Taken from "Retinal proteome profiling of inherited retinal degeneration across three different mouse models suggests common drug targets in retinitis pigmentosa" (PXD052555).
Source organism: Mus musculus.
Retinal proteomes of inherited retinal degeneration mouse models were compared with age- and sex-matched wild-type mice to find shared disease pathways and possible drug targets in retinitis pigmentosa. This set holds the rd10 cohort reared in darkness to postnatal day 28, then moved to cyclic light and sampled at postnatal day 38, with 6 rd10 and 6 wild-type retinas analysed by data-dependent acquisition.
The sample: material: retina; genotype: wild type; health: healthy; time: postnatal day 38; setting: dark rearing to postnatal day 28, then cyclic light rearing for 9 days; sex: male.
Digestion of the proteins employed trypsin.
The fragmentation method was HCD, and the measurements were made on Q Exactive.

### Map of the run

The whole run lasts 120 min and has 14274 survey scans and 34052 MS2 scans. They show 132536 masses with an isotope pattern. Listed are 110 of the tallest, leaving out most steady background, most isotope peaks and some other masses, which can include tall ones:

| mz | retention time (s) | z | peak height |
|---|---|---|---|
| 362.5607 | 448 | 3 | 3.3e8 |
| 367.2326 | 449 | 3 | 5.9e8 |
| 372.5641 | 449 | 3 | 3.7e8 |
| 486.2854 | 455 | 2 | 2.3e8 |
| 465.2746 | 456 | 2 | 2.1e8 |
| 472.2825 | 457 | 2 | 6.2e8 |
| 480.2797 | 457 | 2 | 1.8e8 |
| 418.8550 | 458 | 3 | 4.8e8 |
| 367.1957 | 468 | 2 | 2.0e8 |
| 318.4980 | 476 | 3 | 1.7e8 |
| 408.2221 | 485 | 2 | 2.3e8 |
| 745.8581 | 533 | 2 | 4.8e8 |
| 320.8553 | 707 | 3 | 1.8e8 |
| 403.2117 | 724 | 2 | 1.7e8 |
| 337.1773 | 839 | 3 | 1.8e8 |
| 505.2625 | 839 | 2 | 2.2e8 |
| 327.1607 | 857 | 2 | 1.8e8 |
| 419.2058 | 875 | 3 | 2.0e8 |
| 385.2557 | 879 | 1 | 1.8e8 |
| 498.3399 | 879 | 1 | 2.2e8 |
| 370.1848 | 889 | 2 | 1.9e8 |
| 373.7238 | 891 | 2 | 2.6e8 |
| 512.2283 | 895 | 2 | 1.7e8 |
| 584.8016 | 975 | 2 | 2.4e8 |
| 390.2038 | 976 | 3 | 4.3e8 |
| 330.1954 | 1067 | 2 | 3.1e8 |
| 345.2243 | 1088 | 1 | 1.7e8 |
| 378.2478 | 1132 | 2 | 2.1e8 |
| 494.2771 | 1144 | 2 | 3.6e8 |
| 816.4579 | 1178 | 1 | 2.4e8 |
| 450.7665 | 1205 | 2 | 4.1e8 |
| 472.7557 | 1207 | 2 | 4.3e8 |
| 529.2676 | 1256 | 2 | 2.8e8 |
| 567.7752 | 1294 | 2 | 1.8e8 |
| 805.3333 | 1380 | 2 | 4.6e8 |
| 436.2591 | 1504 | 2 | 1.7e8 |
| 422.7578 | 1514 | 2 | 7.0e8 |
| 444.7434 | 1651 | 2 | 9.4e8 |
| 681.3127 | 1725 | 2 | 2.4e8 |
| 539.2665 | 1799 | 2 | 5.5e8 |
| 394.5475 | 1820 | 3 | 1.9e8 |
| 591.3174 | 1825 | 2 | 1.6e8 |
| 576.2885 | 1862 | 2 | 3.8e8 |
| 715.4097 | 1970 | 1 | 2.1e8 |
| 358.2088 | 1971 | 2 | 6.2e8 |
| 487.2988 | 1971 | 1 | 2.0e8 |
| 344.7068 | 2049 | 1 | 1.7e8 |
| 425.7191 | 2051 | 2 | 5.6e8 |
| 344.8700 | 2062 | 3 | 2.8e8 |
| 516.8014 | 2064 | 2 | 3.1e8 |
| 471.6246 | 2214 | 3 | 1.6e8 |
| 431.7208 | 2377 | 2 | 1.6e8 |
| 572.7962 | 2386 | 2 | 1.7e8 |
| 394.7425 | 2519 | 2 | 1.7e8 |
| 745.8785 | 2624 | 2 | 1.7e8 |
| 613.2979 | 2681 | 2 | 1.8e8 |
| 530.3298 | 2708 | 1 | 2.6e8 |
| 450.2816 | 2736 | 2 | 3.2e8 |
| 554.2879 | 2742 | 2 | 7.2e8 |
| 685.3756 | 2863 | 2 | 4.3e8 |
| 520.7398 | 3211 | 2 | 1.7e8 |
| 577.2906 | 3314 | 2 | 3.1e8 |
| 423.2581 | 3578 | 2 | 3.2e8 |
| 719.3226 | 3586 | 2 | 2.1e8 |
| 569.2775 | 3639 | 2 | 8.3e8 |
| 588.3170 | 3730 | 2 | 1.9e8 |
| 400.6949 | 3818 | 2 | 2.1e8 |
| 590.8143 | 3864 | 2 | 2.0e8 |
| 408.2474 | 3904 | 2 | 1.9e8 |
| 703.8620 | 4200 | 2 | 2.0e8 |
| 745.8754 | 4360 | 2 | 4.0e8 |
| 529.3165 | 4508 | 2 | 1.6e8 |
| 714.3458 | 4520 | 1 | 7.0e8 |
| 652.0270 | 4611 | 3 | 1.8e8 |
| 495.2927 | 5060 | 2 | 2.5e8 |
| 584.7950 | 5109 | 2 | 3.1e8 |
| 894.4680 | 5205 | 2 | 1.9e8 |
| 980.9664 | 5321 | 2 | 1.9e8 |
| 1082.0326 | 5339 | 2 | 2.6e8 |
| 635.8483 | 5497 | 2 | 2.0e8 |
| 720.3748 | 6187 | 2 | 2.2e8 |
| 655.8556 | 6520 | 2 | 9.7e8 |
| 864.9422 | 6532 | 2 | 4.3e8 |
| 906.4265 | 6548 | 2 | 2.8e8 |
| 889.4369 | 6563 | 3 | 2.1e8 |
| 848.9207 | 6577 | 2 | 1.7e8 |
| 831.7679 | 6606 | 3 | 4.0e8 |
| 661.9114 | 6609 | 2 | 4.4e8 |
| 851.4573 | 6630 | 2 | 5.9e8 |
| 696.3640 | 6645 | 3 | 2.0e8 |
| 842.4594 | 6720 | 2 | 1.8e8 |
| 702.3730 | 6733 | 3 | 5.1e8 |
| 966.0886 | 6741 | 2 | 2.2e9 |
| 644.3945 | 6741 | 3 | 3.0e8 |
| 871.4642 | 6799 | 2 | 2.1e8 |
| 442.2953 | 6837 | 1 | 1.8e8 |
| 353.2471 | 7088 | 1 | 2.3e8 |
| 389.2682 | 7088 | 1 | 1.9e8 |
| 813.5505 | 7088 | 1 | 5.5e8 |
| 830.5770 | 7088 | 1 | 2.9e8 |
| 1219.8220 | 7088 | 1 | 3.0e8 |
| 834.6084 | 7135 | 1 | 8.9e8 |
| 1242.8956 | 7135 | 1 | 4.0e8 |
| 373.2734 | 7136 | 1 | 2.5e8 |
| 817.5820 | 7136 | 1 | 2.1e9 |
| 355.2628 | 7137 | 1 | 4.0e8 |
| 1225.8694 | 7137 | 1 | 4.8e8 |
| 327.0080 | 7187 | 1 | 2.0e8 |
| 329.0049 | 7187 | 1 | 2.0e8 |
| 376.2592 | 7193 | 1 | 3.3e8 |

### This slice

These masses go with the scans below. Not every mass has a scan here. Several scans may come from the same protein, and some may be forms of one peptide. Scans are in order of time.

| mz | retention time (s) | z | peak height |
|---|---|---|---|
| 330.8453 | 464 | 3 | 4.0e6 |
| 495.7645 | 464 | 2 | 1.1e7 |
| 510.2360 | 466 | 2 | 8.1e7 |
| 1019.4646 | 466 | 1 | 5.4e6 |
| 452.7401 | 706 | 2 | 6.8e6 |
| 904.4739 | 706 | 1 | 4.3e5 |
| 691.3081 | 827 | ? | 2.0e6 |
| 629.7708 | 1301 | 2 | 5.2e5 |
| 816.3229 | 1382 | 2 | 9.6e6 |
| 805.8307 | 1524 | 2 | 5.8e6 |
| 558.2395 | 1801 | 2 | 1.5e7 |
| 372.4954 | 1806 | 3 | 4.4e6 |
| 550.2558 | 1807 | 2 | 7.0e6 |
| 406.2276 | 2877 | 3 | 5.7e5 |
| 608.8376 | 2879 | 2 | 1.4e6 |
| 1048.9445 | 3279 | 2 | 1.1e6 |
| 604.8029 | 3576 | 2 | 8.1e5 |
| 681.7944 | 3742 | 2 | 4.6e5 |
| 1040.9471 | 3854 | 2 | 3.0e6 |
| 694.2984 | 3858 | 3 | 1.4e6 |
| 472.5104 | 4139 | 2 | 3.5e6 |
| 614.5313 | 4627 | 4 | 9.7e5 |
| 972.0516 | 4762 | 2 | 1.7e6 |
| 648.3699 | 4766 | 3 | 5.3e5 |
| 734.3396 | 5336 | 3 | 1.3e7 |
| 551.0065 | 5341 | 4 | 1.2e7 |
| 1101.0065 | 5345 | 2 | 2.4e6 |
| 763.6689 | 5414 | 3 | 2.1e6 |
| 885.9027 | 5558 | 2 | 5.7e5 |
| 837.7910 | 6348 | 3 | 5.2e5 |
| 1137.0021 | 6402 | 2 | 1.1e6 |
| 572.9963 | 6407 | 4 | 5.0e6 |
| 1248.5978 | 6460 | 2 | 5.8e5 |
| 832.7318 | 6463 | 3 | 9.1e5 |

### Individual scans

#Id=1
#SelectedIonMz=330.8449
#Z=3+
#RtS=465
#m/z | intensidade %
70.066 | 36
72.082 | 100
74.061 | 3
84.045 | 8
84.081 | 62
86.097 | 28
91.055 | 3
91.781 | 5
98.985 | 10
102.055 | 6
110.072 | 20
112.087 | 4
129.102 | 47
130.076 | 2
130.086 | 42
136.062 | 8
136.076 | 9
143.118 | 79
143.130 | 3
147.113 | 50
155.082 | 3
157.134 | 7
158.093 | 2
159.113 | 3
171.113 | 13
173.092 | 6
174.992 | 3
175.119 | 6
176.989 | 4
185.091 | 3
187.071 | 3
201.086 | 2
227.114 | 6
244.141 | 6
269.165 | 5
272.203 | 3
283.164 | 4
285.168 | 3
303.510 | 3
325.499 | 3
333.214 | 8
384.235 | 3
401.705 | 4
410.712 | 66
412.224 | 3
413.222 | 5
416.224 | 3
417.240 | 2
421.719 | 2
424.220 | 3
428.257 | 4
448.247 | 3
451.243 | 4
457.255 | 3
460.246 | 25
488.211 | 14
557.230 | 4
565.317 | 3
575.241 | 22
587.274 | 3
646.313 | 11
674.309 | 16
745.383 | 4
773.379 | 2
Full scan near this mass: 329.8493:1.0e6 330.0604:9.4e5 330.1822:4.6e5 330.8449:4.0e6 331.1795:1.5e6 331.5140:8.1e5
Ions assigned: y1 147.113, y1^2 74.061, y3 333.214, y7^2 410.712, y8^2 460.246, b2 171.113, y1-H2O 129.102, y1-NH3 130.086, y7-H2O^2 401.705, y8-H2O^2 451.243, a2 143.118, int(SR) 244.141, int(SRED) 488.211, imm(V) 72.082, imm(E-H2O) 84.045, imm(K-NH3) 84.081, imm(E) 102.055, imm(R-NH3) 112.087
Likeliest peptide: AVSREDSVK (prob. 98%)
Source protein: Heterogeneous nuclear ribonucleoprotein A3 (Hnrnpa3, Q8BG05)

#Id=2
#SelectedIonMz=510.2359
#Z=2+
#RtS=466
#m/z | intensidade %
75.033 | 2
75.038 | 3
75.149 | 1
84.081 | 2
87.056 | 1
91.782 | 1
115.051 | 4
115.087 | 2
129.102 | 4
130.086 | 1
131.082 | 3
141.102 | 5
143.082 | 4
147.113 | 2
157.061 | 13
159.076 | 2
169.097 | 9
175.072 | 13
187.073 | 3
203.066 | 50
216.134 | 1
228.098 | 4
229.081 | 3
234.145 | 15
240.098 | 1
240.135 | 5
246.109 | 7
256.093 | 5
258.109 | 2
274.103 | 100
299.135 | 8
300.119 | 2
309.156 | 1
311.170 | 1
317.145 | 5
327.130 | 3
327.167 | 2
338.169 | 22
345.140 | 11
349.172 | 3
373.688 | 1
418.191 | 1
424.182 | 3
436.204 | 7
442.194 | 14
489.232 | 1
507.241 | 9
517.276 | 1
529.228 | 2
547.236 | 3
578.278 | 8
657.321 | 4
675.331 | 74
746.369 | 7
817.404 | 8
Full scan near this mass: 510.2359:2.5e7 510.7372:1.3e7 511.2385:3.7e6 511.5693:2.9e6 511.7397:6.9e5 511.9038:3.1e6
Ions assigned: y1 147.113, y2 234.145, y3 349.172, y4 436.204, y5 507.241, y6 578.278, y7 675.331, y7^2 338.169, y8 746.369, y8^2 373.688, y9 817.404, b2 203.066, b3 274.103, b4 345.140, b5 442.194, y1-H2O 129.102, y1-NH3 130.086, y2-H2O 216.134, y4-H2O 418.191, y5-H2O 489.232, y7-H2O 657.321, b3-H2O 256.093, b4-H2O 327.130, b5-H2O 424.182, a2 175.072, a3 246.109, a4 317.145, int(AA-CO) 115.087, int(AS-CO) 131.082, int(AP-CO) 141.102, int(AA) 143.082, int(AS) 159.076, int(AP) 169.097, int(DA) 187.073, int(AAP) 240.135, int(DAA) 258.109, int(AAPA) 311.170, int(PAAS) 327.167, int(PAASDS) 529.228, imm(K-NH3) 84.081
Likeliest peptide: SDAAPAASDSK (prob. 99%)
Source protein: Brain acid soluble protein 1 (Basp1, Q91XV3)

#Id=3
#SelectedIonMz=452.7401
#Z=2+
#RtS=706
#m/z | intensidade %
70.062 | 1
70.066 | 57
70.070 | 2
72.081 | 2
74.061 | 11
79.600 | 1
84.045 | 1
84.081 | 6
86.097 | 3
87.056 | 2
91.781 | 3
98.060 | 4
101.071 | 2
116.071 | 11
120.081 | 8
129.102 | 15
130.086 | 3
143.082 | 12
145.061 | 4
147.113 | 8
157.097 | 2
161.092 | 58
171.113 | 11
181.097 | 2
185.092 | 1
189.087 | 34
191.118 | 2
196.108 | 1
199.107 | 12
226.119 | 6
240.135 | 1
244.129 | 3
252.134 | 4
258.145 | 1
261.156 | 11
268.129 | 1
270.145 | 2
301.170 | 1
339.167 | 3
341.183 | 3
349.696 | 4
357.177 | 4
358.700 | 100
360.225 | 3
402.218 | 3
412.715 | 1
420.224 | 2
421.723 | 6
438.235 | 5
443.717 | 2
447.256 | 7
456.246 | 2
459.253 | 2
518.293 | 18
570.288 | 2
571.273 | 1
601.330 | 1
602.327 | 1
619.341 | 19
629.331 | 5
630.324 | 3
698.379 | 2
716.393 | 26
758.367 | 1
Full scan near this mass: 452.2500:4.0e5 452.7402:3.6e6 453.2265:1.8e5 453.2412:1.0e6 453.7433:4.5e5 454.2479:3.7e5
Ions assigned: y1 147.113, y2 261.156, y3 360.225, y4 447.256, y5 518.293, y6 619.341, y7 716.393, y7^2 358.700, y8^2 402.218, b2 189.087, b8 758.367, y1-H2O 129.102, y1-NH3 130.086, y2-NH3 244.129, y6-H2O 601.330, y6-H2O^2 301.170, y7-H2O 698.379, y7-H2O^2 349.696, b3-H2O 268.129, a1 74.061, a2 161.092, a3 258.145, int(SP-CO) 157.097, int(PT-CO) 171.113, int(PT-H2O) 181.097, int(SP) 185.092, int(PT) 199.107, int(PTA-H2O) 252.134, int(PTA) 270.145, int(SPTA) 357.177, int(PTASV) 456.246, int(PTASVN) 570.288, imm(P) 70.066, imm(V) 72.081, imm(K-NH3) 84.081, imm(N) 87.056
Likeliest peptide: TSPTASVNK (prob. 99%)
Source protein: Soluble lamin-associated protein of 75 kDa (Fam169a, Q5XG69)

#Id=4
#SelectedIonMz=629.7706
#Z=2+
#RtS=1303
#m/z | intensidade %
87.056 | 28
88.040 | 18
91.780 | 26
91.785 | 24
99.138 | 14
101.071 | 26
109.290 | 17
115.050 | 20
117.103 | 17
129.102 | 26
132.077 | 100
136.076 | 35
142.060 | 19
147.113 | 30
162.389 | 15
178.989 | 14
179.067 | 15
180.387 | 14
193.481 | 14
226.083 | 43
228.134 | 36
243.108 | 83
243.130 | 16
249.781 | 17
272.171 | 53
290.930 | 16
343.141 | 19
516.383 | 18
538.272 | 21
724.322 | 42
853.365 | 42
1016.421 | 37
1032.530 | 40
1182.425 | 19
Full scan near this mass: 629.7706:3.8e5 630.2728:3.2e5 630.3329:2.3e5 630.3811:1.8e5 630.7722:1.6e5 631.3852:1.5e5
Ions assigned: y1 147.113, y6 724.322, y7 853.365, y8 1016.421, b2 243.108, y1-H2O 129.102, b2-NH3 226.083, a1 87.056, imm(Q) 101.071, imm(Y) 136.076
Likeliest peptide: NQYEGENNYK (prob. 99%)
Source protein: Odorant-binding protein 1b (Obp1b, A2AEP0)

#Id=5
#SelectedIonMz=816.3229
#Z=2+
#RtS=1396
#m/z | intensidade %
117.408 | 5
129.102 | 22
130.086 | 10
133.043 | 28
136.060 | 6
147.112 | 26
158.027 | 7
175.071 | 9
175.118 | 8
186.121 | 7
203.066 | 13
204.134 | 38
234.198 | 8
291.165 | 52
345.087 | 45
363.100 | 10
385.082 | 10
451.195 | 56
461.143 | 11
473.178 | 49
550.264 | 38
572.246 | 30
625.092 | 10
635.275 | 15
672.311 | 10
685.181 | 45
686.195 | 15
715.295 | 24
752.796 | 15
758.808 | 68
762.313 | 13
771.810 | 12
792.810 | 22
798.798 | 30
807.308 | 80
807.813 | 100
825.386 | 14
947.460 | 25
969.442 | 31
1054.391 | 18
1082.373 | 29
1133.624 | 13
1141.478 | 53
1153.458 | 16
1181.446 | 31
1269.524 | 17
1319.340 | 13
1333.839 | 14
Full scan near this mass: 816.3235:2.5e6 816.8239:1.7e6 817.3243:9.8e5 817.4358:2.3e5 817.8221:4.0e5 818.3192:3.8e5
Ions assigned: y1 147.112, y2 204.134, y3 291.165, y4 451.195, y5 550.264, y10 947.460, y12 1141.478, y13^2 635.275, y14^2 715.295, y15^2 758.808, b2 203.066, b3 363.100, b6 685.181, b11 1082.373, b12 1181.446, y1-H2O 129.102, y1-NH3 130.086, y2-H2O 186.121, b3-H2O 345.087, a2 175.071, a11 1054.391, a12 1153.458, precursor-NH3^2 807.813, imm(C(cam)) 133.043
Likeliest peptide: DSC[Carbamidomethyl]QGDSGGPVVC[Carbamidomethyl]SGK with a sodium ion in place of a proton (+21.982 Da); the site is not settled (prob. 90%)
Source protein: Serine protease 1 (PRSS1, P00760, Bos taurus), a common contaminant

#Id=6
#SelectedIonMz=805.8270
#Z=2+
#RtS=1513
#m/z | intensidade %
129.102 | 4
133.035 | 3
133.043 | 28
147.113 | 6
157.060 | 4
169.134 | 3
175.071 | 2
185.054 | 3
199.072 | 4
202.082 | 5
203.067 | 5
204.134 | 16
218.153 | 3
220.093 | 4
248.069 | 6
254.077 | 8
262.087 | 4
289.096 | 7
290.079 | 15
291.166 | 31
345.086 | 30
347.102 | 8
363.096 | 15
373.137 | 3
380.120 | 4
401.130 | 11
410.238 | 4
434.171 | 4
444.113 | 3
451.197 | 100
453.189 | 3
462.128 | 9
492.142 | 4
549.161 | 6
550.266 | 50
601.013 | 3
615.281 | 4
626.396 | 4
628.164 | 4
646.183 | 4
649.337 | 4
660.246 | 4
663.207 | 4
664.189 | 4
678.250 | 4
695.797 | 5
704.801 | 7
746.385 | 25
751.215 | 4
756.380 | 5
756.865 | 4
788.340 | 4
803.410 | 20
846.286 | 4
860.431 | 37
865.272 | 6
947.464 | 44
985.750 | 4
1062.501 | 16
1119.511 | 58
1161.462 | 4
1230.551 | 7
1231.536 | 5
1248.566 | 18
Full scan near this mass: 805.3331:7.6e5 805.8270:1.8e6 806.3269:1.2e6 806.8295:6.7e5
Relative to scan 5, the neutral mass is about 20.99 Da lighter. The peaks in common include scan 5's b2, b3, y1, y2, y3, y4, y5 and y10. Shifted by that mass, divided by the ion's charge: that scan's b6 to 664.189, y14^2 to 704.801.
Ions assigned: y1 147.113, y2 204.134, y3 291.166, y4 451.197, y5 550.266, y6 649.337, y7 746.385, y8 803.410, y9 860.431, y10 947.464, y11 1062.501, y12 1119.511, y13 1248.566, y14^2 704.801, b2 203.067, b3 363.096, b4 492.142, b5 549.161, b6 664.189, b7 751.215, b9 865.272, y1-H2O 129.102, y4-NH3 434.171, y13-H2O 1230.551, y13-NH3 1231.536, y14-H2O^2 695.797, b2-H2O 185.054, b3-H2O 345.086, b6-H2O 646.183, a2 175.071, int(SGG) 202.082, int(SC[Carbamidomethyl]) 248.069, int(C[Carbamidomethyl]Q[Deamidated]-CO) 262.087, int(C[Carbamidomethyl]Q[Deamidated]) 290.079, int(C[Carbamidomethyl]Q[Deamidated]G) 347.102, int(C[Carbamidomethyl]Q[Deamidated]GD) 462.128, imm(C(cam)) 133.043
Likeliest peptide: DSC[Carbamidomethyl]Q[Deamidated]GDSGGPVVC[Carbamidomethyl]SGK (prob. 99%)
Source protein: Serine protease 1 (PRSS1, P00760, Bos taurus), a common contaminant

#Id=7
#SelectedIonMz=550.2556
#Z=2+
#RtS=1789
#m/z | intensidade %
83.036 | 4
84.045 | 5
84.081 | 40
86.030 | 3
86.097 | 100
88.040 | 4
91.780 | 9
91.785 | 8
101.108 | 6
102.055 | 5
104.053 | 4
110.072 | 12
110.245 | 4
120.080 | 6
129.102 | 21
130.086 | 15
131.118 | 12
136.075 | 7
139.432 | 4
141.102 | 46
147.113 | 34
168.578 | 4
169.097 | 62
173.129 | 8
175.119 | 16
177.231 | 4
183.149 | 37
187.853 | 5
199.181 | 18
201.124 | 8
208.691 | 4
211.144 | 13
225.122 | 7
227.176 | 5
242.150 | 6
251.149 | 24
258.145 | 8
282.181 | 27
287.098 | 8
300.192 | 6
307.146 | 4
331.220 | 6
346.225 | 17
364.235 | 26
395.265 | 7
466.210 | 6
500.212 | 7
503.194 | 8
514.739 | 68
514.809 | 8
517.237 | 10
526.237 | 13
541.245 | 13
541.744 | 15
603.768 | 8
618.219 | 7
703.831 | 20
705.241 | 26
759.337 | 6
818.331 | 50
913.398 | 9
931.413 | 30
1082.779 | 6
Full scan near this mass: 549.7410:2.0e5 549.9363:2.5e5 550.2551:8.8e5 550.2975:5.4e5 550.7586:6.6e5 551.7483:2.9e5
Ions assigned: y1 147.113, y2 307.146, y5 618.219, y6 705.241, y7 818.331, y8 931.413, y8^2 466.210, y9^2 514.739, b2 169.097, b3 282.181, b4 395.265, y1-H2O 129.102, y1-NH3 130.086, y8-H2O 913.398, a2 141.102, precursor-NH3^2 541.744, int(LS-CO) 173.129, int(PI-CO) 183.149, int(IL-CO) 199.181, int(LS) 201.124, int(PI) 211.144, int(IL) 227.176, imm(K-NH3) 84.081, imm(L/I) 86.097, imm(K) 101.108
Likeliest peptide: APILSDSSC[Carbamidomethyl]K and a sodium ion in place of a proton (+21.982 Da), position not fixed by the fragments (prob. 90%)
Source protein: Serine protease 1 (PRSS1, P00760, Bos taurus), a common contaminant

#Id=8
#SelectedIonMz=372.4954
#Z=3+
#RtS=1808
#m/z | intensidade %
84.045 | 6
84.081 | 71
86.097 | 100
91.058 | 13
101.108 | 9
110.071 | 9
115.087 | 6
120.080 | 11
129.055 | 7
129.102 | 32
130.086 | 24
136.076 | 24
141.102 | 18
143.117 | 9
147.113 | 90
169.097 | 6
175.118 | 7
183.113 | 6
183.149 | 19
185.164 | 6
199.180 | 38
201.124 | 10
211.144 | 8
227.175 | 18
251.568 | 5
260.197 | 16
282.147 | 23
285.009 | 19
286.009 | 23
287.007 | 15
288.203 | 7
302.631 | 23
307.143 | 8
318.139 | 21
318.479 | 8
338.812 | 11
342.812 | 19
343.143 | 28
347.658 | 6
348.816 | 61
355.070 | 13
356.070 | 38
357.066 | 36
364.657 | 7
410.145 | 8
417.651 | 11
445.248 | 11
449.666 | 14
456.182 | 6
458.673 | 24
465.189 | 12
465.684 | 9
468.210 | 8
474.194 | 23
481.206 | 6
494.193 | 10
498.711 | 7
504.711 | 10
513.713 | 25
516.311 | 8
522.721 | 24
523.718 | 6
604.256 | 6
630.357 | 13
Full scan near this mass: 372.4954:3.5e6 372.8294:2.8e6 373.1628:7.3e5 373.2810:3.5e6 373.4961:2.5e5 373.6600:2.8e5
Compared with scan 7, the neutral mass is about 15.97 Da heavier. Shared peaks include that scan's b2, y1 and y2. Moved by the same mass, divided by the ion's charge: that scan's y8^2 to 474.194, y9^2 to 522.721.
Ions assigned: y1 147.113, y2 307.143, y4 481.206, y7^2 417.651, y8^2 474.194, y9^2 522.721, y9^3 348.816, b2 169.097, y1-H2O 129.102, y1-NH3 130.086, y8-H2O^2 465.189, y8-NH3^2 465.684, y9-H2O^2 513.713, a2 141.102, imm(K-NH3) 84.081, imm(L/I) 86.097, imm(K) 101.108
Likeliest peptide: APILSDSSC[Carbamidomethyl]K plus a calcium ion in place of two protons (+37.947 Da), site not determined (prob. 90%)
Source protein: Serine protease 1 (PRSS1, P00760, Bos taurus), a common contaminant

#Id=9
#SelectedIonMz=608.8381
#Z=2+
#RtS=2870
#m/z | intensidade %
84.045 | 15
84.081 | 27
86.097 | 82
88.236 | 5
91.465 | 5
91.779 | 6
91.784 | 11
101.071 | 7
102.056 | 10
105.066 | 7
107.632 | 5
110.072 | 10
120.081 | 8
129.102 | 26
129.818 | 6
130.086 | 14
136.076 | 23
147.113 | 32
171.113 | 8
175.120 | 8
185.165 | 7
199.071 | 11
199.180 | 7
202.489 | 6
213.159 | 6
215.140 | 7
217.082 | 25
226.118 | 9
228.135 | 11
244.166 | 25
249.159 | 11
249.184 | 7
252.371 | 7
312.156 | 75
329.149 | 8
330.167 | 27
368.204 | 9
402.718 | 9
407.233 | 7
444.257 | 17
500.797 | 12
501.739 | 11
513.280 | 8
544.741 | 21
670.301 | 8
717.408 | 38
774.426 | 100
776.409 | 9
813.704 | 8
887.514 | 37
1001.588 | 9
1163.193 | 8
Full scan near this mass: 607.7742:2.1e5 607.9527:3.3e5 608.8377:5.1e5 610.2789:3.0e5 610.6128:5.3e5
Ions assigned: y1 147.113, y3 407.233, y6 717.408, y7 774.426, y8 887.514, y8^2 444.257, y9^2 500.797, b2 217.082, b3 330.167, y1-H2O 129.102, y1-NH3 130.086, b2-H2O 199.071, b3-H2O 312.156, int(LG) 171.113, int(TL) 215.140, int(GPGR) 368.204, imm(K-NH3) 84.081, imm(L/I) 86.097, imm(Y) 136.076
Likeliest peptide: DTLLGPGRPYK (prob. 99%)
Source protein: L-dopachrome tautomerase (Dct, P29812)

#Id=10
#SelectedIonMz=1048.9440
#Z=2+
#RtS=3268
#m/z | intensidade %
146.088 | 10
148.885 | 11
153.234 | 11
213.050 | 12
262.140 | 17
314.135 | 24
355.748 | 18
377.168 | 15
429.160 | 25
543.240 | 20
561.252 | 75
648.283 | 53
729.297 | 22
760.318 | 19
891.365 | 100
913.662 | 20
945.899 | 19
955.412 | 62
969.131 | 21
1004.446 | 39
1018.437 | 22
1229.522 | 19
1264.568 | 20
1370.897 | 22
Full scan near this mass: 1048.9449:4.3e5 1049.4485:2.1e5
Ions assigned: y2 262.140, y3 377.168, y5 561.252, y6 648.283, y8 891.365, y9 1004.446, y11 1264.568, y5-H2O 543.240, y17-H2O^2 945.899, int(PDT) 314.135, int(PDTD) 429.160
Likeliest peptide: TSPDTDSEM[Oxidation]LIDQSPSDDK (prob. 90%)
Source protein: Soluble lamin-associated protein of 75 kDa (Fam169a, Q5XG69)

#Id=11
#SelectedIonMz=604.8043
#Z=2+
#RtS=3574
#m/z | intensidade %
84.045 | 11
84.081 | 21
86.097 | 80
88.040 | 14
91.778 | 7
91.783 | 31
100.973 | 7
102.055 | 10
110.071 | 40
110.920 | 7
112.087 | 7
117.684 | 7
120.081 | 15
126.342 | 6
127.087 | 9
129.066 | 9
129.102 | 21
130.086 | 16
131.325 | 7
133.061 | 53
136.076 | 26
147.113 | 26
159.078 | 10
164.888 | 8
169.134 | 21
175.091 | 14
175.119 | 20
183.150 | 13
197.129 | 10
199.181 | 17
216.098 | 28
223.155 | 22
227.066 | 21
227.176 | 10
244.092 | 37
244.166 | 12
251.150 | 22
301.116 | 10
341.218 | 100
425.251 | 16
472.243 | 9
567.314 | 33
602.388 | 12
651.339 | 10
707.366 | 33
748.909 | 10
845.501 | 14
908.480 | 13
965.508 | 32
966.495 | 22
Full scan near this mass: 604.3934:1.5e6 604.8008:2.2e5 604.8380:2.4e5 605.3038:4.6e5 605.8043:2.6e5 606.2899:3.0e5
Ions assigned: y1 147.113, y2 244.166, y3 341.218, y5 567.314, y8 908.480, y9 965.508, b2 244.092, b3 301.116, y1-H2O 129.102, y1-NH3 130.086, b2-NH3 227.066, a1 88.040, a2 216.098, imm(E-H2O) 84.045, imm(K-NH3) 84.081, imm(L/I) 86.097, imm(E) 102.055
Likeliest peptide: DQGPMLPEPPK (prob. 99%)
Source protein: Microtubule-associated protein 6 (Map6, Q7TSJ2)

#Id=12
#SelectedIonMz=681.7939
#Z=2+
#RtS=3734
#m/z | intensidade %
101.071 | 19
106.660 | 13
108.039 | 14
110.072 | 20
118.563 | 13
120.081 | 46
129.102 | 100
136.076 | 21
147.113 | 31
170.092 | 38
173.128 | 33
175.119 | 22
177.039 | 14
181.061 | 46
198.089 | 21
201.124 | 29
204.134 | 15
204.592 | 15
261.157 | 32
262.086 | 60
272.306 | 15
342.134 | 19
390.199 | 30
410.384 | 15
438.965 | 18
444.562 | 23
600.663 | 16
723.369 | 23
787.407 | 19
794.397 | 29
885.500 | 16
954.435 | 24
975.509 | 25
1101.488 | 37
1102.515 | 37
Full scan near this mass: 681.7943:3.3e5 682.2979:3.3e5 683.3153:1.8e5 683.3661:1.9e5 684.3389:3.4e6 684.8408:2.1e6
Ions assigned: y1 147.113, y2 204.134, y3 261.157, y4 390.199, y7 723.369, y8 794.397, y9 954.435, b2 262.086, y1-H2O 129.102, b2-CH4SO 198.089, imm(F) 120.081, imm(Y) 136.076
Likeliest peptide: NM[Oxidation]FC[Carbamidomethyl]AGYLEGGK (prob. 99%)
Source protein: Serine protease 1 (PRSS1, P00760, Bos taurus), a common contaminant

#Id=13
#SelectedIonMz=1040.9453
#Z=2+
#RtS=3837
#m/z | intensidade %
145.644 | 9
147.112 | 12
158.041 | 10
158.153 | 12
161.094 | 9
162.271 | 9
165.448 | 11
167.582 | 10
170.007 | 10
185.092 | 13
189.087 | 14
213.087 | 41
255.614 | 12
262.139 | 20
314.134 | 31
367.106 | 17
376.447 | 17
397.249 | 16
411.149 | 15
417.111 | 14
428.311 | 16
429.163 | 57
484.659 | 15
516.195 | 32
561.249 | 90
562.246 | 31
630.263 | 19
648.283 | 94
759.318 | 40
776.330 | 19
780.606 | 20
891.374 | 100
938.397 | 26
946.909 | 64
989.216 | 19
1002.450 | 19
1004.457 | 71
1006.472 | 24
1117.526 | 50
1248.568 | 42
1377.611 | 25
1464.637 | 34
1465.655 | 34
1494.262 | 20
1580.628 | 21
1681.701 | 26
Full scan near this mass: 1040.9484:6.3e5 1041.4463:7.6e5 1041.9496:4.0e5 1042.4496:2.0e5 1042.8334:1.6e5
Against scan 10, the neutral mass is about 16.00 Da lighter. The peaks in common include that scan's y2, y5, y6, y8 and y9. Moved by the same mass: that scan's y11 to 1248.568.
Ions assigned: y1 147.112, y2 262.139, y5 561.249, y6 648.283, y7 776.330, y8 891.374, y9 1004.457, y10 1117.526, y11 1248.568, y12 1377.611, y13 1464.637, y17^2 946.909, b2 189.087, y6-H2O 630.263, y7-NH3 759.318, y17-NH3^2 938.397, a2 161.094, int(SP) 185.092, int(PD) 213.087, int(PDT) 314.134, int(PDTD) 429.163, int(PDTDS) 516.195
Likeliest peptide: TSPDTDSEMLIDQSPSDDK (prob. 99%)
Source protein: Soluble lamin-associated protein of 75 kDa (Fam169a, Q5XG69)

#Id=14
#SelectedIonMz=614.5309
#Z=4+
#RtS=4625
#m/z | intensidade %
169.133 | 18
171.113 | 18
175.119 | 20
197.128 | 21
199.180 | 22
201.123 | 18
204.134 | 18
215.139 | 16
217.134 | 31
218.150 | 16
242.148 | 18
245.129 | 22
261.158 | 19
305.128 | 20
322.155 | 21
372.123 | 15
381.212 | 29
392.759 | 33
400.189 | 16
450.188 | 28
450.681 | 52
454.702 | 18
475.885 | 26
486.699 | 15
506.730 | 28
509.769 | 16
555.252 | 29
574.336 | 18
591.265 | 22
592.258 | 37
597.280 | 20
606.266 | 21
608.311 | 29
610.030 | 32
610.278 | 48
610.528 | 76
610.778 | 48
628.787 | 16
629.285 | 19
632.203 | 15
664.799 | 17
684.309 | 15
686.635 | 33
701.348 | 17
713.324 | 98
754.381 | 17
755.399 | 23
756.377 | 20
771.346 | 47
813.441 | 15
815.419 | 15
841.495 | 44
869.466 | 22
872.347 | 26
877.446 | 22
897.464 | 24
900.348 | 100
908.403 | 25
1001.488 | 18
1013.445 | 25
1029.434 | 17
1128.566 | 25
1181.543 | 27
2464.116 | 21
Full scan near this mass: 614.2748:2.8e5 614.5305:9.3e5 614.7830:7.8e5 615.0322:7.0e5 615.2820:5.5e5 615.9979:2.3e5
Ions assigned: y2 218.150, y3 381.212, y5 597.280, y6 684.309, y7 771.346, y8 908.403, y8^2 454.702, y10 1181.543, y10^2 591.265, y11^2 664.799, y12^2 713.324, y12^3 475.885, y2-NH3 201.123, b3-NH3 372.123, b7-NH3 900.348, b7-H2O^2 450.188, b7-NH3^2 450.681, b8-NH3 1013.445, b8-H2O^2 506.730, b9-H2O^2 555.252, b10-H2O^2 628.787, b10-NH3^2 629.285, b17-NH3^2 1029.434, precursor-H2O^4 610.030, precursor-NH3^4 610.278, int(PF-CO) 217.134, int(PF) 245.129, int(FL) 261.158, int(ERN) 400.189, precursor-NH3^4 isotope 610.528, precursor-NH3^4 2nd isotope 610.778
Likeliest peptide: QEMERNEIPFLC[Carbamidomethyl]HSSTDYAK (prob. 90%)
Source protein: Soluble lamin-associated protein of 75 kDa (Fam169a, Q5XG69)

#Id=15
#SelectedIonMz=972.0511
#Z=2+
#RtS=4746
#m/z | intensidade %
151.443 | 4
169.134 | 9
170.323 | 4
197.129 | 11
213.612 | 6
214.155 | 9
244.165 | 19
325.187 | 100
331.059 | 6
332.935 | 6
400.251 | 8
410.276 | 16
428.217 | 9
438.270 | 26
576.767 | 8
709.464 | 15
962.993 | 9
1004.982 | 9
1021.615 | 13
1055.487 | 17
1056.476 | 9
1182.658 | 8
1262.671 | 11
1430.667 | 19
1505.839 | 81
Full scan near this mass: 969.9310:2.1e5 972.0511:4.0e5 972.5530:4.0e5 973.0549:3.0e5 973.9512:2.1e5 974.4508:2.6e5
Ions assigned: y2 244.165, y4 400.251, y7 709.464, y10 1021.615, y15 1505.839, b2 197.129, b3 325.187, b4 438.270, a2 169.134, a4 410.276
Likeliest peptide: PVQIPATSQPSQPVLGVPK (prob. 90%)
Source protein: Microtubule-associated protein 6 (Map6, Q7TSJ2)

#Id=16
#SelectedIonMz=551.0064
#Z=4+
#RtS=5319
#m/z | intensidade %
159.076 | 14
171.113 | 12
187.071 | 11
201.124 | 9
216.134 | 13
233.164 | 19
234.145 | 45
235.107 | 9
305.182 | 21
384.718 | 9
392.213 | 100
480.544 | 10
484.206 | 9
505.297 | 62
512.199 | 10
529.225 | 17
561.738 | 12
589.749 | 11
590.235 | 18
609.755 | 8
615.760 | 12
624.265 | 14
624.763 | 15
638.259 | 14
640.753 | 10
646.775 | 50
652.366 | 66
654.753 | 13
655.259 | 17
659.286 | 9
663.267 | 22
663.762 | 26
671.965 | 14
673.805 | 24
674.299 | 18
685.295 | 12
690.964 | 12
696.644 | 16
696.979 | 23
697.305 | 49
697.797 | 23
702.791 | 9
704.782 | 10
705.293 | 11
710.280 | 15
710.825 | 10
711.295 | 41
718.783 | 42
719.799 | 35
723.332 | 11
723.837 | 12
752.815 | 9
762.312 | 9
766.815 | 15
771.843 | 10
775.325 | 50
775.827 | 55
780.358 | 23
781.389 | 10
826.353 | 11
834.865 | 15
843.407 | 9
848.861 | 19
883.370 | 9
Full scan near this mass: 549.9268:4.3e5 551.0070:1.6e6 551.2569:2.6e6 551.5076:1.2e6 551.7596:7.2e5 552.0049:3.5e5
Ions assigned: y2 234.145, y3 305.182, y4 392.213, y5 505.297, y6 652.366, y11^2 624.265, y13^2 723.332, y14^2 780.358, b2 171.113, b5 529.225, y2-H2O 216.134, y14-NH3^2 771.843, b5-NH3 512.199, y11^2 isotope 624.763, y13^2 isotope 723.837
Likeliest peptide: LGEDNINVVEGNEQFISASK with a calcium ion in place of two protons (+37.947 Da) (unlocalised) (prob. 90%)
Source protein: Serine protease 1 (PRSS1, P00760, Bos taurus), a common contaminant

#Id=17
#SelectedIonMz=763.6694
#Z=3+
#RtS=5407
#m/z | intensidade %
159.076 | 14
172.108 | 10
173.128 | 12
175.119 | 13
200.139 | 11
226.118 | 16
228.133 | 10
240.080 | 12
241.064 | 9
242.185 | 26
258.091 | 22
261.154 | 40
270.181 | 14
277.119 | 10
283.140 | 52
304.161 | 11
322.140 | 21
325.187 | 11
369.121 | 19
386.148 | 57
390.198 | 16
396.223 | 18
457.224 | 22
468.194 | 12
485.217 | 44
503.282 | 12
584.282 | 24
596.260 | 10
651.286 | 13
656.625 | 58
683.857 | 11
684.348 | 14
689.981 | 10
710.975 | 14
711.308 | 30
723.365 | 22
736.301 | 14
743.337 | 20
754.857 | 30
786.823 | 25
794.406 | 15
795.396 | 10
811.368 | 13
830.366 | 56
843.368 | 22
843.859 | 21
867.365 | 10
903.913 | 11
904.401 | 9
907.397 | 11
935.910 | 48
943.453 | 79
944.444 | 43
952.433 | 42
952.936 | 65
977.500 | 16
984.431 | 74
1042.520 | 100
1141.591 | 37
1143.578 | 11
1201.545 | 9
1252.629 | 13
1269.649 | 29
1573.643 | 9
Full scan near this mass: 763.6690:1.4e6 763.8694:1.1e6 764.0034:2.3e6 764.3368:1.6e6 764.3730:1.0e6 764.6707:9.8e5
Ions assigned: none made
Likeliest peptide: no reliable match

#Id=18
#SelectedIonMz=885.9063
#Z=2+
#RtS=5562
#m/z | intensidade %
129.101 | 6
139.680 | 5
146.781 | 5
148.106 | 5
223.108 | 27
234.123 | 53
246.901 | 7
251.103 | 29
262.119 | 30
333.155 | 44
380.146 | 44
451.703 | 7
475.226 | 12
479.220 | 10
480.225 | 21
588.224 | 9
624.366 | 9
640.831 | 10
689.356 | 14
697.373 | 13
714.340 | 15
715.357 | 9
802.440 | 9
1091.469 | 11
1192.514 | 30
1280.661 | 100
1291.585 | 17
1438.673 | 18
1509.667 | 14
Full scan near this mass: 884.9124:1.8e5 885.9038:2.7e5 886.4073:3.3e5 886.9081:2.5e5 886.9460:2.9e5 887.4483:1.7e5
Ions assigned: y6 714.340, y9 1091.469, y10 1192.514, y11 1291.585, b2 262.119, b3 333.155, b4 480.225, b13 1509.667, y1-H2O 129.101, a2 234.123
Likeliest peptide: [Carbamidomethyl]-GFAFVTFDDHDTVDK (prob. 70%)
Source protein: Heterogeneous nuclear ribonucleoprotein A3 (Hnrnpa3, Q8BG05), if the peptide is right

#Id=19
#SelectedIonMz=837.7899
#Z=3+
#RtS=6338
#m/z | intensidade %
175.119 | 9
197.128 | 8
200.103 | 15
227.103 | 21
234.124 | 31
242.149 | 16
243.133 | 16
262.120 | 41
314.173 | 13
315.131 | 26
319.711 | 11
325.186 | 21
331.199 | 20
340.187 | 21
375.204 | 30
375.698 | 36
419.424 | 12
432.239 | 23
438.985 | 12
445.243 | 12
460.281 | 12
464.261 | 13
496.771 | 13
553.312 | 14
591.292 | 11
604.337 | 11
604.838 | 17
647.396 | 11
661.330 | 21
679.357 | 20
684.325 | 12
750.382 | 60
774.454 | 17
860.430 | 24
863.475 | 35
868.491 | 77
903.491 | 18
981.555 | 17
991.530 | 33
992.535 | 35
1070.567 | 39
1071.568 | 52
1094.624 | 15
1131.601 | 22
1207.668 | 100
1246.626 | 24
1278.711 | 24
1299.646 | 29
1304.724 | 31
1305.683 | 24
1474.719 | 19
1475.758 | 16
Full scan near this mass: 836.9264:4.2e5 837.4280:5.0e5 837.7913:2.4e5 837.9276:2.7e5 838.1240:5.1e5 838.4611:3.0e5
Ions assigned: y3 331.199, y4 445.243, y8 868.491, y9 981.555, y11 1207.668, y11^2 604.337, y12 1278.711, b5 464.261, b7 679.357, b8 750.382, b8^2 375.698, b9 863.475, b9^2 432.239, b10 991.530, y3-NH3 314.173, b7-H2O 661.330, int(PV) 197.128, int(QA) 200.103, int(PE) 227.103, int(LQ) 242.149, int(LE) 243.133, int(PVQ) 325.186, int(PEL) 340.187, b10 isotope 992.535
Likeliest peptide: HAAALSQALQLEAPELPVQVNPSK (prob. 90%)
Source protein: Selenoprotein H (Selenoh, Q3UQA7)

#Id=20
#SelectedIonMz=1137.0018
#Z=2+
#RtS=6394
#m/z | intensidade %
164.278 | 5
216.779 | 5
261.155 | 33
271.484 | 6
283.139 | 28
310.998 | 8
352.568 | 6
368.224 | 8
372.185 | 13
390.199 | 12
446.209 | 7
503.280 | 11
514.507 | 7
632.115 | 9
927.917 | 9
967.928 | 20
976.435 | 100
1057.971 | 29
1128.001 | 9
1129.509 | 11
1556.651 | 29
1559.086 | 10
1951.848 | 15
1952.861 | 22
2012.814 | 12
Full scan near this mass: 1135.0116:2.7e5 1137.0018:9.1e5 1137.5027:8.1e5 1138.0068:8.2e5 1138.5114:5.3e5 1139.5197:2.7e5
Ions assigned: none made
Likeliest peptide: not identified

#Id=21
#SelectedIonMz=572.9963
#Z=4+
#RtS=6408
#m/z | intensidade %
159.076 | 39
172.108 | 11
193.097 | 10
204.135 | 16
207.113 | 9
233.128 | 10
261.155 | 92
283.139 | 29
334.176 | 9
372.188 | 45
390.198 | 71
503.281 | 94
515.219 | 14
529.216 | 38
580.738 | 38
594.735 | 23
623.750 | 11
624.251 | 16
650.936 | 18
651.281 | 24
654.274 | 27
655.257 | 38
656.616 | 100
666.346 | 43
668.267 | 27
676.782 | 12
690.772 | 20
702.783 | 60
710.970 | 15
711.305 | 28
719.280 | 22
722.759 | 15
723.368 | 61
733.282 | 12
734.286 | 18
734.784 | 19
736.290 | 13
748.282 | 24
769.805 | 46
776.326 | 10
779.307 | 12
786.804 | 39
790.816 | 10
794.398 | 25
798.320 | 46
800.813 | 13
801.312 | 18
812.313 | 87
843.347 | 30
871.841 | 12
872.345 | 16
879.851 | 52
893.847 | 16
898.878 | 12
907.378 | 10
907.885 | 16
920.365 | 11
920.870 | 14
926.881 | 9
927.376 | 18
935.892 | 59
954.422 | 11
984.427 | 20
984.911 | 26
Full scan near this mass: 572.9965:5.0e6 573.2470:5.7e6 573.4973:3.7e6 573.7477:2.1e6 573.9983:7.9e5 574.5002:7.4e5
Ions assigned: none made
Likeliest peptide: none found

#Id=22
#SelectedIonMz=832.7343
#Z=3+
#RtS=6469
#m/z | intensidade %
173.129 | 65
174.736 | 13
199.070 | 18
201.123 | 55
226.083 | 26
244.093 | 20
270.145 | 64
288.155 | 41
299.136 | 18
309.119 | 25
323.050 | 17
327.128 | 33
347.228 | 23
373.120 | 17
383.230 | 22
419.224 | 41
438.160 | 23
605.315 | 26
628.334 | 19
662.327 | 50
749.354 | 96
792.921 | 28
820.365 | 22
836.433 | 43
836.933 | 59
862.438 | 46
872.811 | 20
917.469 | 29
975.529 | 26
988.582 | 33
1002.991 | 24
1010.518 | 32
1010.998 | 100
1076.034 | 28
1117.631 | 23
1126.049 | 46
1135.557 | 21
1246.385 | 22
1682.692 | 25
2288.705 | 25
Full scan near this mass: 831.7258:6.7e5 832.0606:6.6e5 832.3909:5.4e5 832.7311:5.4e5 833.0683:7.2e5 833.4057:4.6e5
Ions assigned: y4 419.224, y6 662.327, y7 749.354, y8 862.438, y9 975.529, y10 1135.557, b2 201.123, b3 288.155, b3-H2O 270.145, b4-H2O 383.230, a2 173.129
Likeliest peptide: SISLPTSC[Carbamidomethyl]ASAGTQC[Carbamidomethyl]LISGWGNTK (prob. 90%)
Source protein: Serine protease 1 (PRSS1, P00760, Bos taurus), a common contaminant

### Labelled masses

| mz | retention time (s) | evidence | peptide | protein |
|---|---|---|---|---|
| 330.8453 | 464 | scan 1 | AVSREDSVK | Hnrnpa3 |
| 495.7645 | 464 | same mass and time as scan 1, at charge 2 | AVSREDSVK | Hnrnpa3 |
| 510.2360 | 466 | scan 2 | SDAAPAASDSK | Basp1 |
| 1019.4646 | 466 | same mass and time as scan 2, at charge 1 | SDAAPAASDSK | Basp1 |
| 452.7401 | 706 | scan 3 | TSPTASVNK | Fam169a |
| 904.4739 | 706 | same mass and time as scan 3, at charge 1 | TSPTASVNK | Fam169a |
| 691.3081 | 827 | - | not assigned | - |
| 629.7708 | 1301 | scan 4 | NQYEGENNYK | Obp1b |
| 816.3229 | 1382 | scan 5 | DSC[Carbamidomethyl]QGDSGGPVVC[Carbamidomethyl]SGK and a sodium ion in place of a proton (+21.982 Da), position not fixed by the fragments | PRSS1 of Bos taurus, a contaminant |
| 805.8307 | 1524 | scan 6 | DSC[Carbamidomethyl]Q[Deamidated]GDSGGPVVC[Carbamidomethyl]SGK | PRSS1 of Bos taurus, a contaminant |
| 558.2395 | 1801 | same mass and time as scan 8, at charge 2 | APILSDSSC[Carbamidomethyl]K, carrying a calcium ion in place of two protons (+37.947 Da) at an undetermined site | PRSS1 of Bos taurus, a contaminant |
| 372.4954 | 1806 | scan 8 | APILSDSSC[Carbamidomethyl]K + a calcium ion in place of two protons (+37.947 Da) (site open) | PRSS1 of Bos taurus, a contaminant |
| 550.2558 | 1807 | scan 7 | APILSDSSC[Carbamidomethyl]K + a sodium ion in place of a proton (+21.982 Da) (site open) | PRSS1 of Bos taurus, a contaminant |
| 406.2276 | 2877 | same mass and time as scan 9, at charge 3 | DTLLGPGRPYK | Dct |
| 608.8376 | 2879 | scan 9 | DTLLGPGRPYK | Dct |
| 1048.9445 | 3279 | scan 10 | TSPDTDSEM[Oxidation]LIDQSPSDDK | Fam169a |
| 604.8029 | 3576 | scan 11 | DQGPMLPEPPK | Map6 |
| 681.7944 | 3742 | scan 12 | NM[Oxidation]FC[Carbamidomethyl]AGYLEGGK | PRSS1 of Bos taurus, a contaminant |
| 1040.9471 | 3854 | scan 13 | TSPDTDSEMLIDQSPSDDK | Fam169a |
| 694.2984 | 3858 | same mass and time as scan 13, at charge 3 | TSPDTDSEMLIDQSPSDDK | Fam169a |
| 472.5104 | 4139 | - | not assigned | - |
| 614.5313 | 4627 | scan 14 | QEMERNEIPFLC[Carbamidomethyl]HSSTDYAK | Fam169a |
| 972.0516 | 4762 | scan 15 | PVQIPATSQPSQPVLGVPK | Map6 |
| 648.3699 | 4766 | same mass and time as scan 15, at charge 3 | PVQIPATSQPSQPVLGVPK | Map6 |
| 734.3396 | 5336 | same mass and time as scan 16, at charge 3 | LGEDNINVVEGNEQFISASK and a calcium ion in place of two protons (+37.947 Da), position not fixed by the fragments | PRSS1 of Bos taurus, a contaminant |
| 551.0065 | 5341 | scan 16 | LGEDNINVVEGNEQFISASK, carrying a calcium ion in place of two protons (+37.947 Da) at an undetermined site | PRSS1 of Bos taurus, a contaminant |
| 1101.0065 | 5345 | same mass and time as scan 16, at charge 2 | LGEDNINVVEGNEQFISASK with a calcium ion in place of two protons (+37.947 Da); the site is not settled | PRSS1 of Bos taurus, a contaminant |
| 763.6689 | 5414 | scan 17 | not assigned | - |
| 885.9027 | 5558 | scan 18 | [Carbamidomethyl]-GFAFVTFDDHDTVDK (uncertain) | Hnrnpa3, if the peptide is right |
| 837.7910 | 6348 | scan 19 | HAAALSQALQLEAPELPVQVNPSK | Selenoh |
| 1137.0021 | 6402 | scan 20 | not assigned | - |
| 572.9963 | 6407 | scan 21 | not assigned | - |
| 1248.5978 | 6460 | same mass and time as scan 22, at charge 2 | SISLPTSC[Carbamidomethyl]ASAGTQC[Carbamidomethyl]LISGWGNTK | PRSS1 of Bos taurus, a contaminant |
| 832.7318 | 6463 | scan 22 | SISLPTSC[Carbamidomethyl]ASAGTQC[Carbamidomethyl]LISGWGNTK | PRSS1 of Bos taurus, a contaminant |

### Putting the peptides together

- Scans 3, 10, 13 and 14: 3 peptides of Soluble lamin-associated protein of 75 kDa (Fam169a, Q5XG69). These scans cover residues 127-146, 358-366 and 486-504 of its 665 residues.
- Scans 5, 6, 7, 8, 12, 16 and 22: 5 peptides of Serine protease 1 (PRSS1, P00760, Bos taurus), a common contaminant. These scans cover residues 73-92, 125-148, 163-172 and 182-209 of its 246 residues.
- Scans 11 and 15: 2 peptides of Microtubule-associated protein 6 (Map6, Q7TSJ2). These scans cover residues 175-193 and 819-829 of its 906 residues.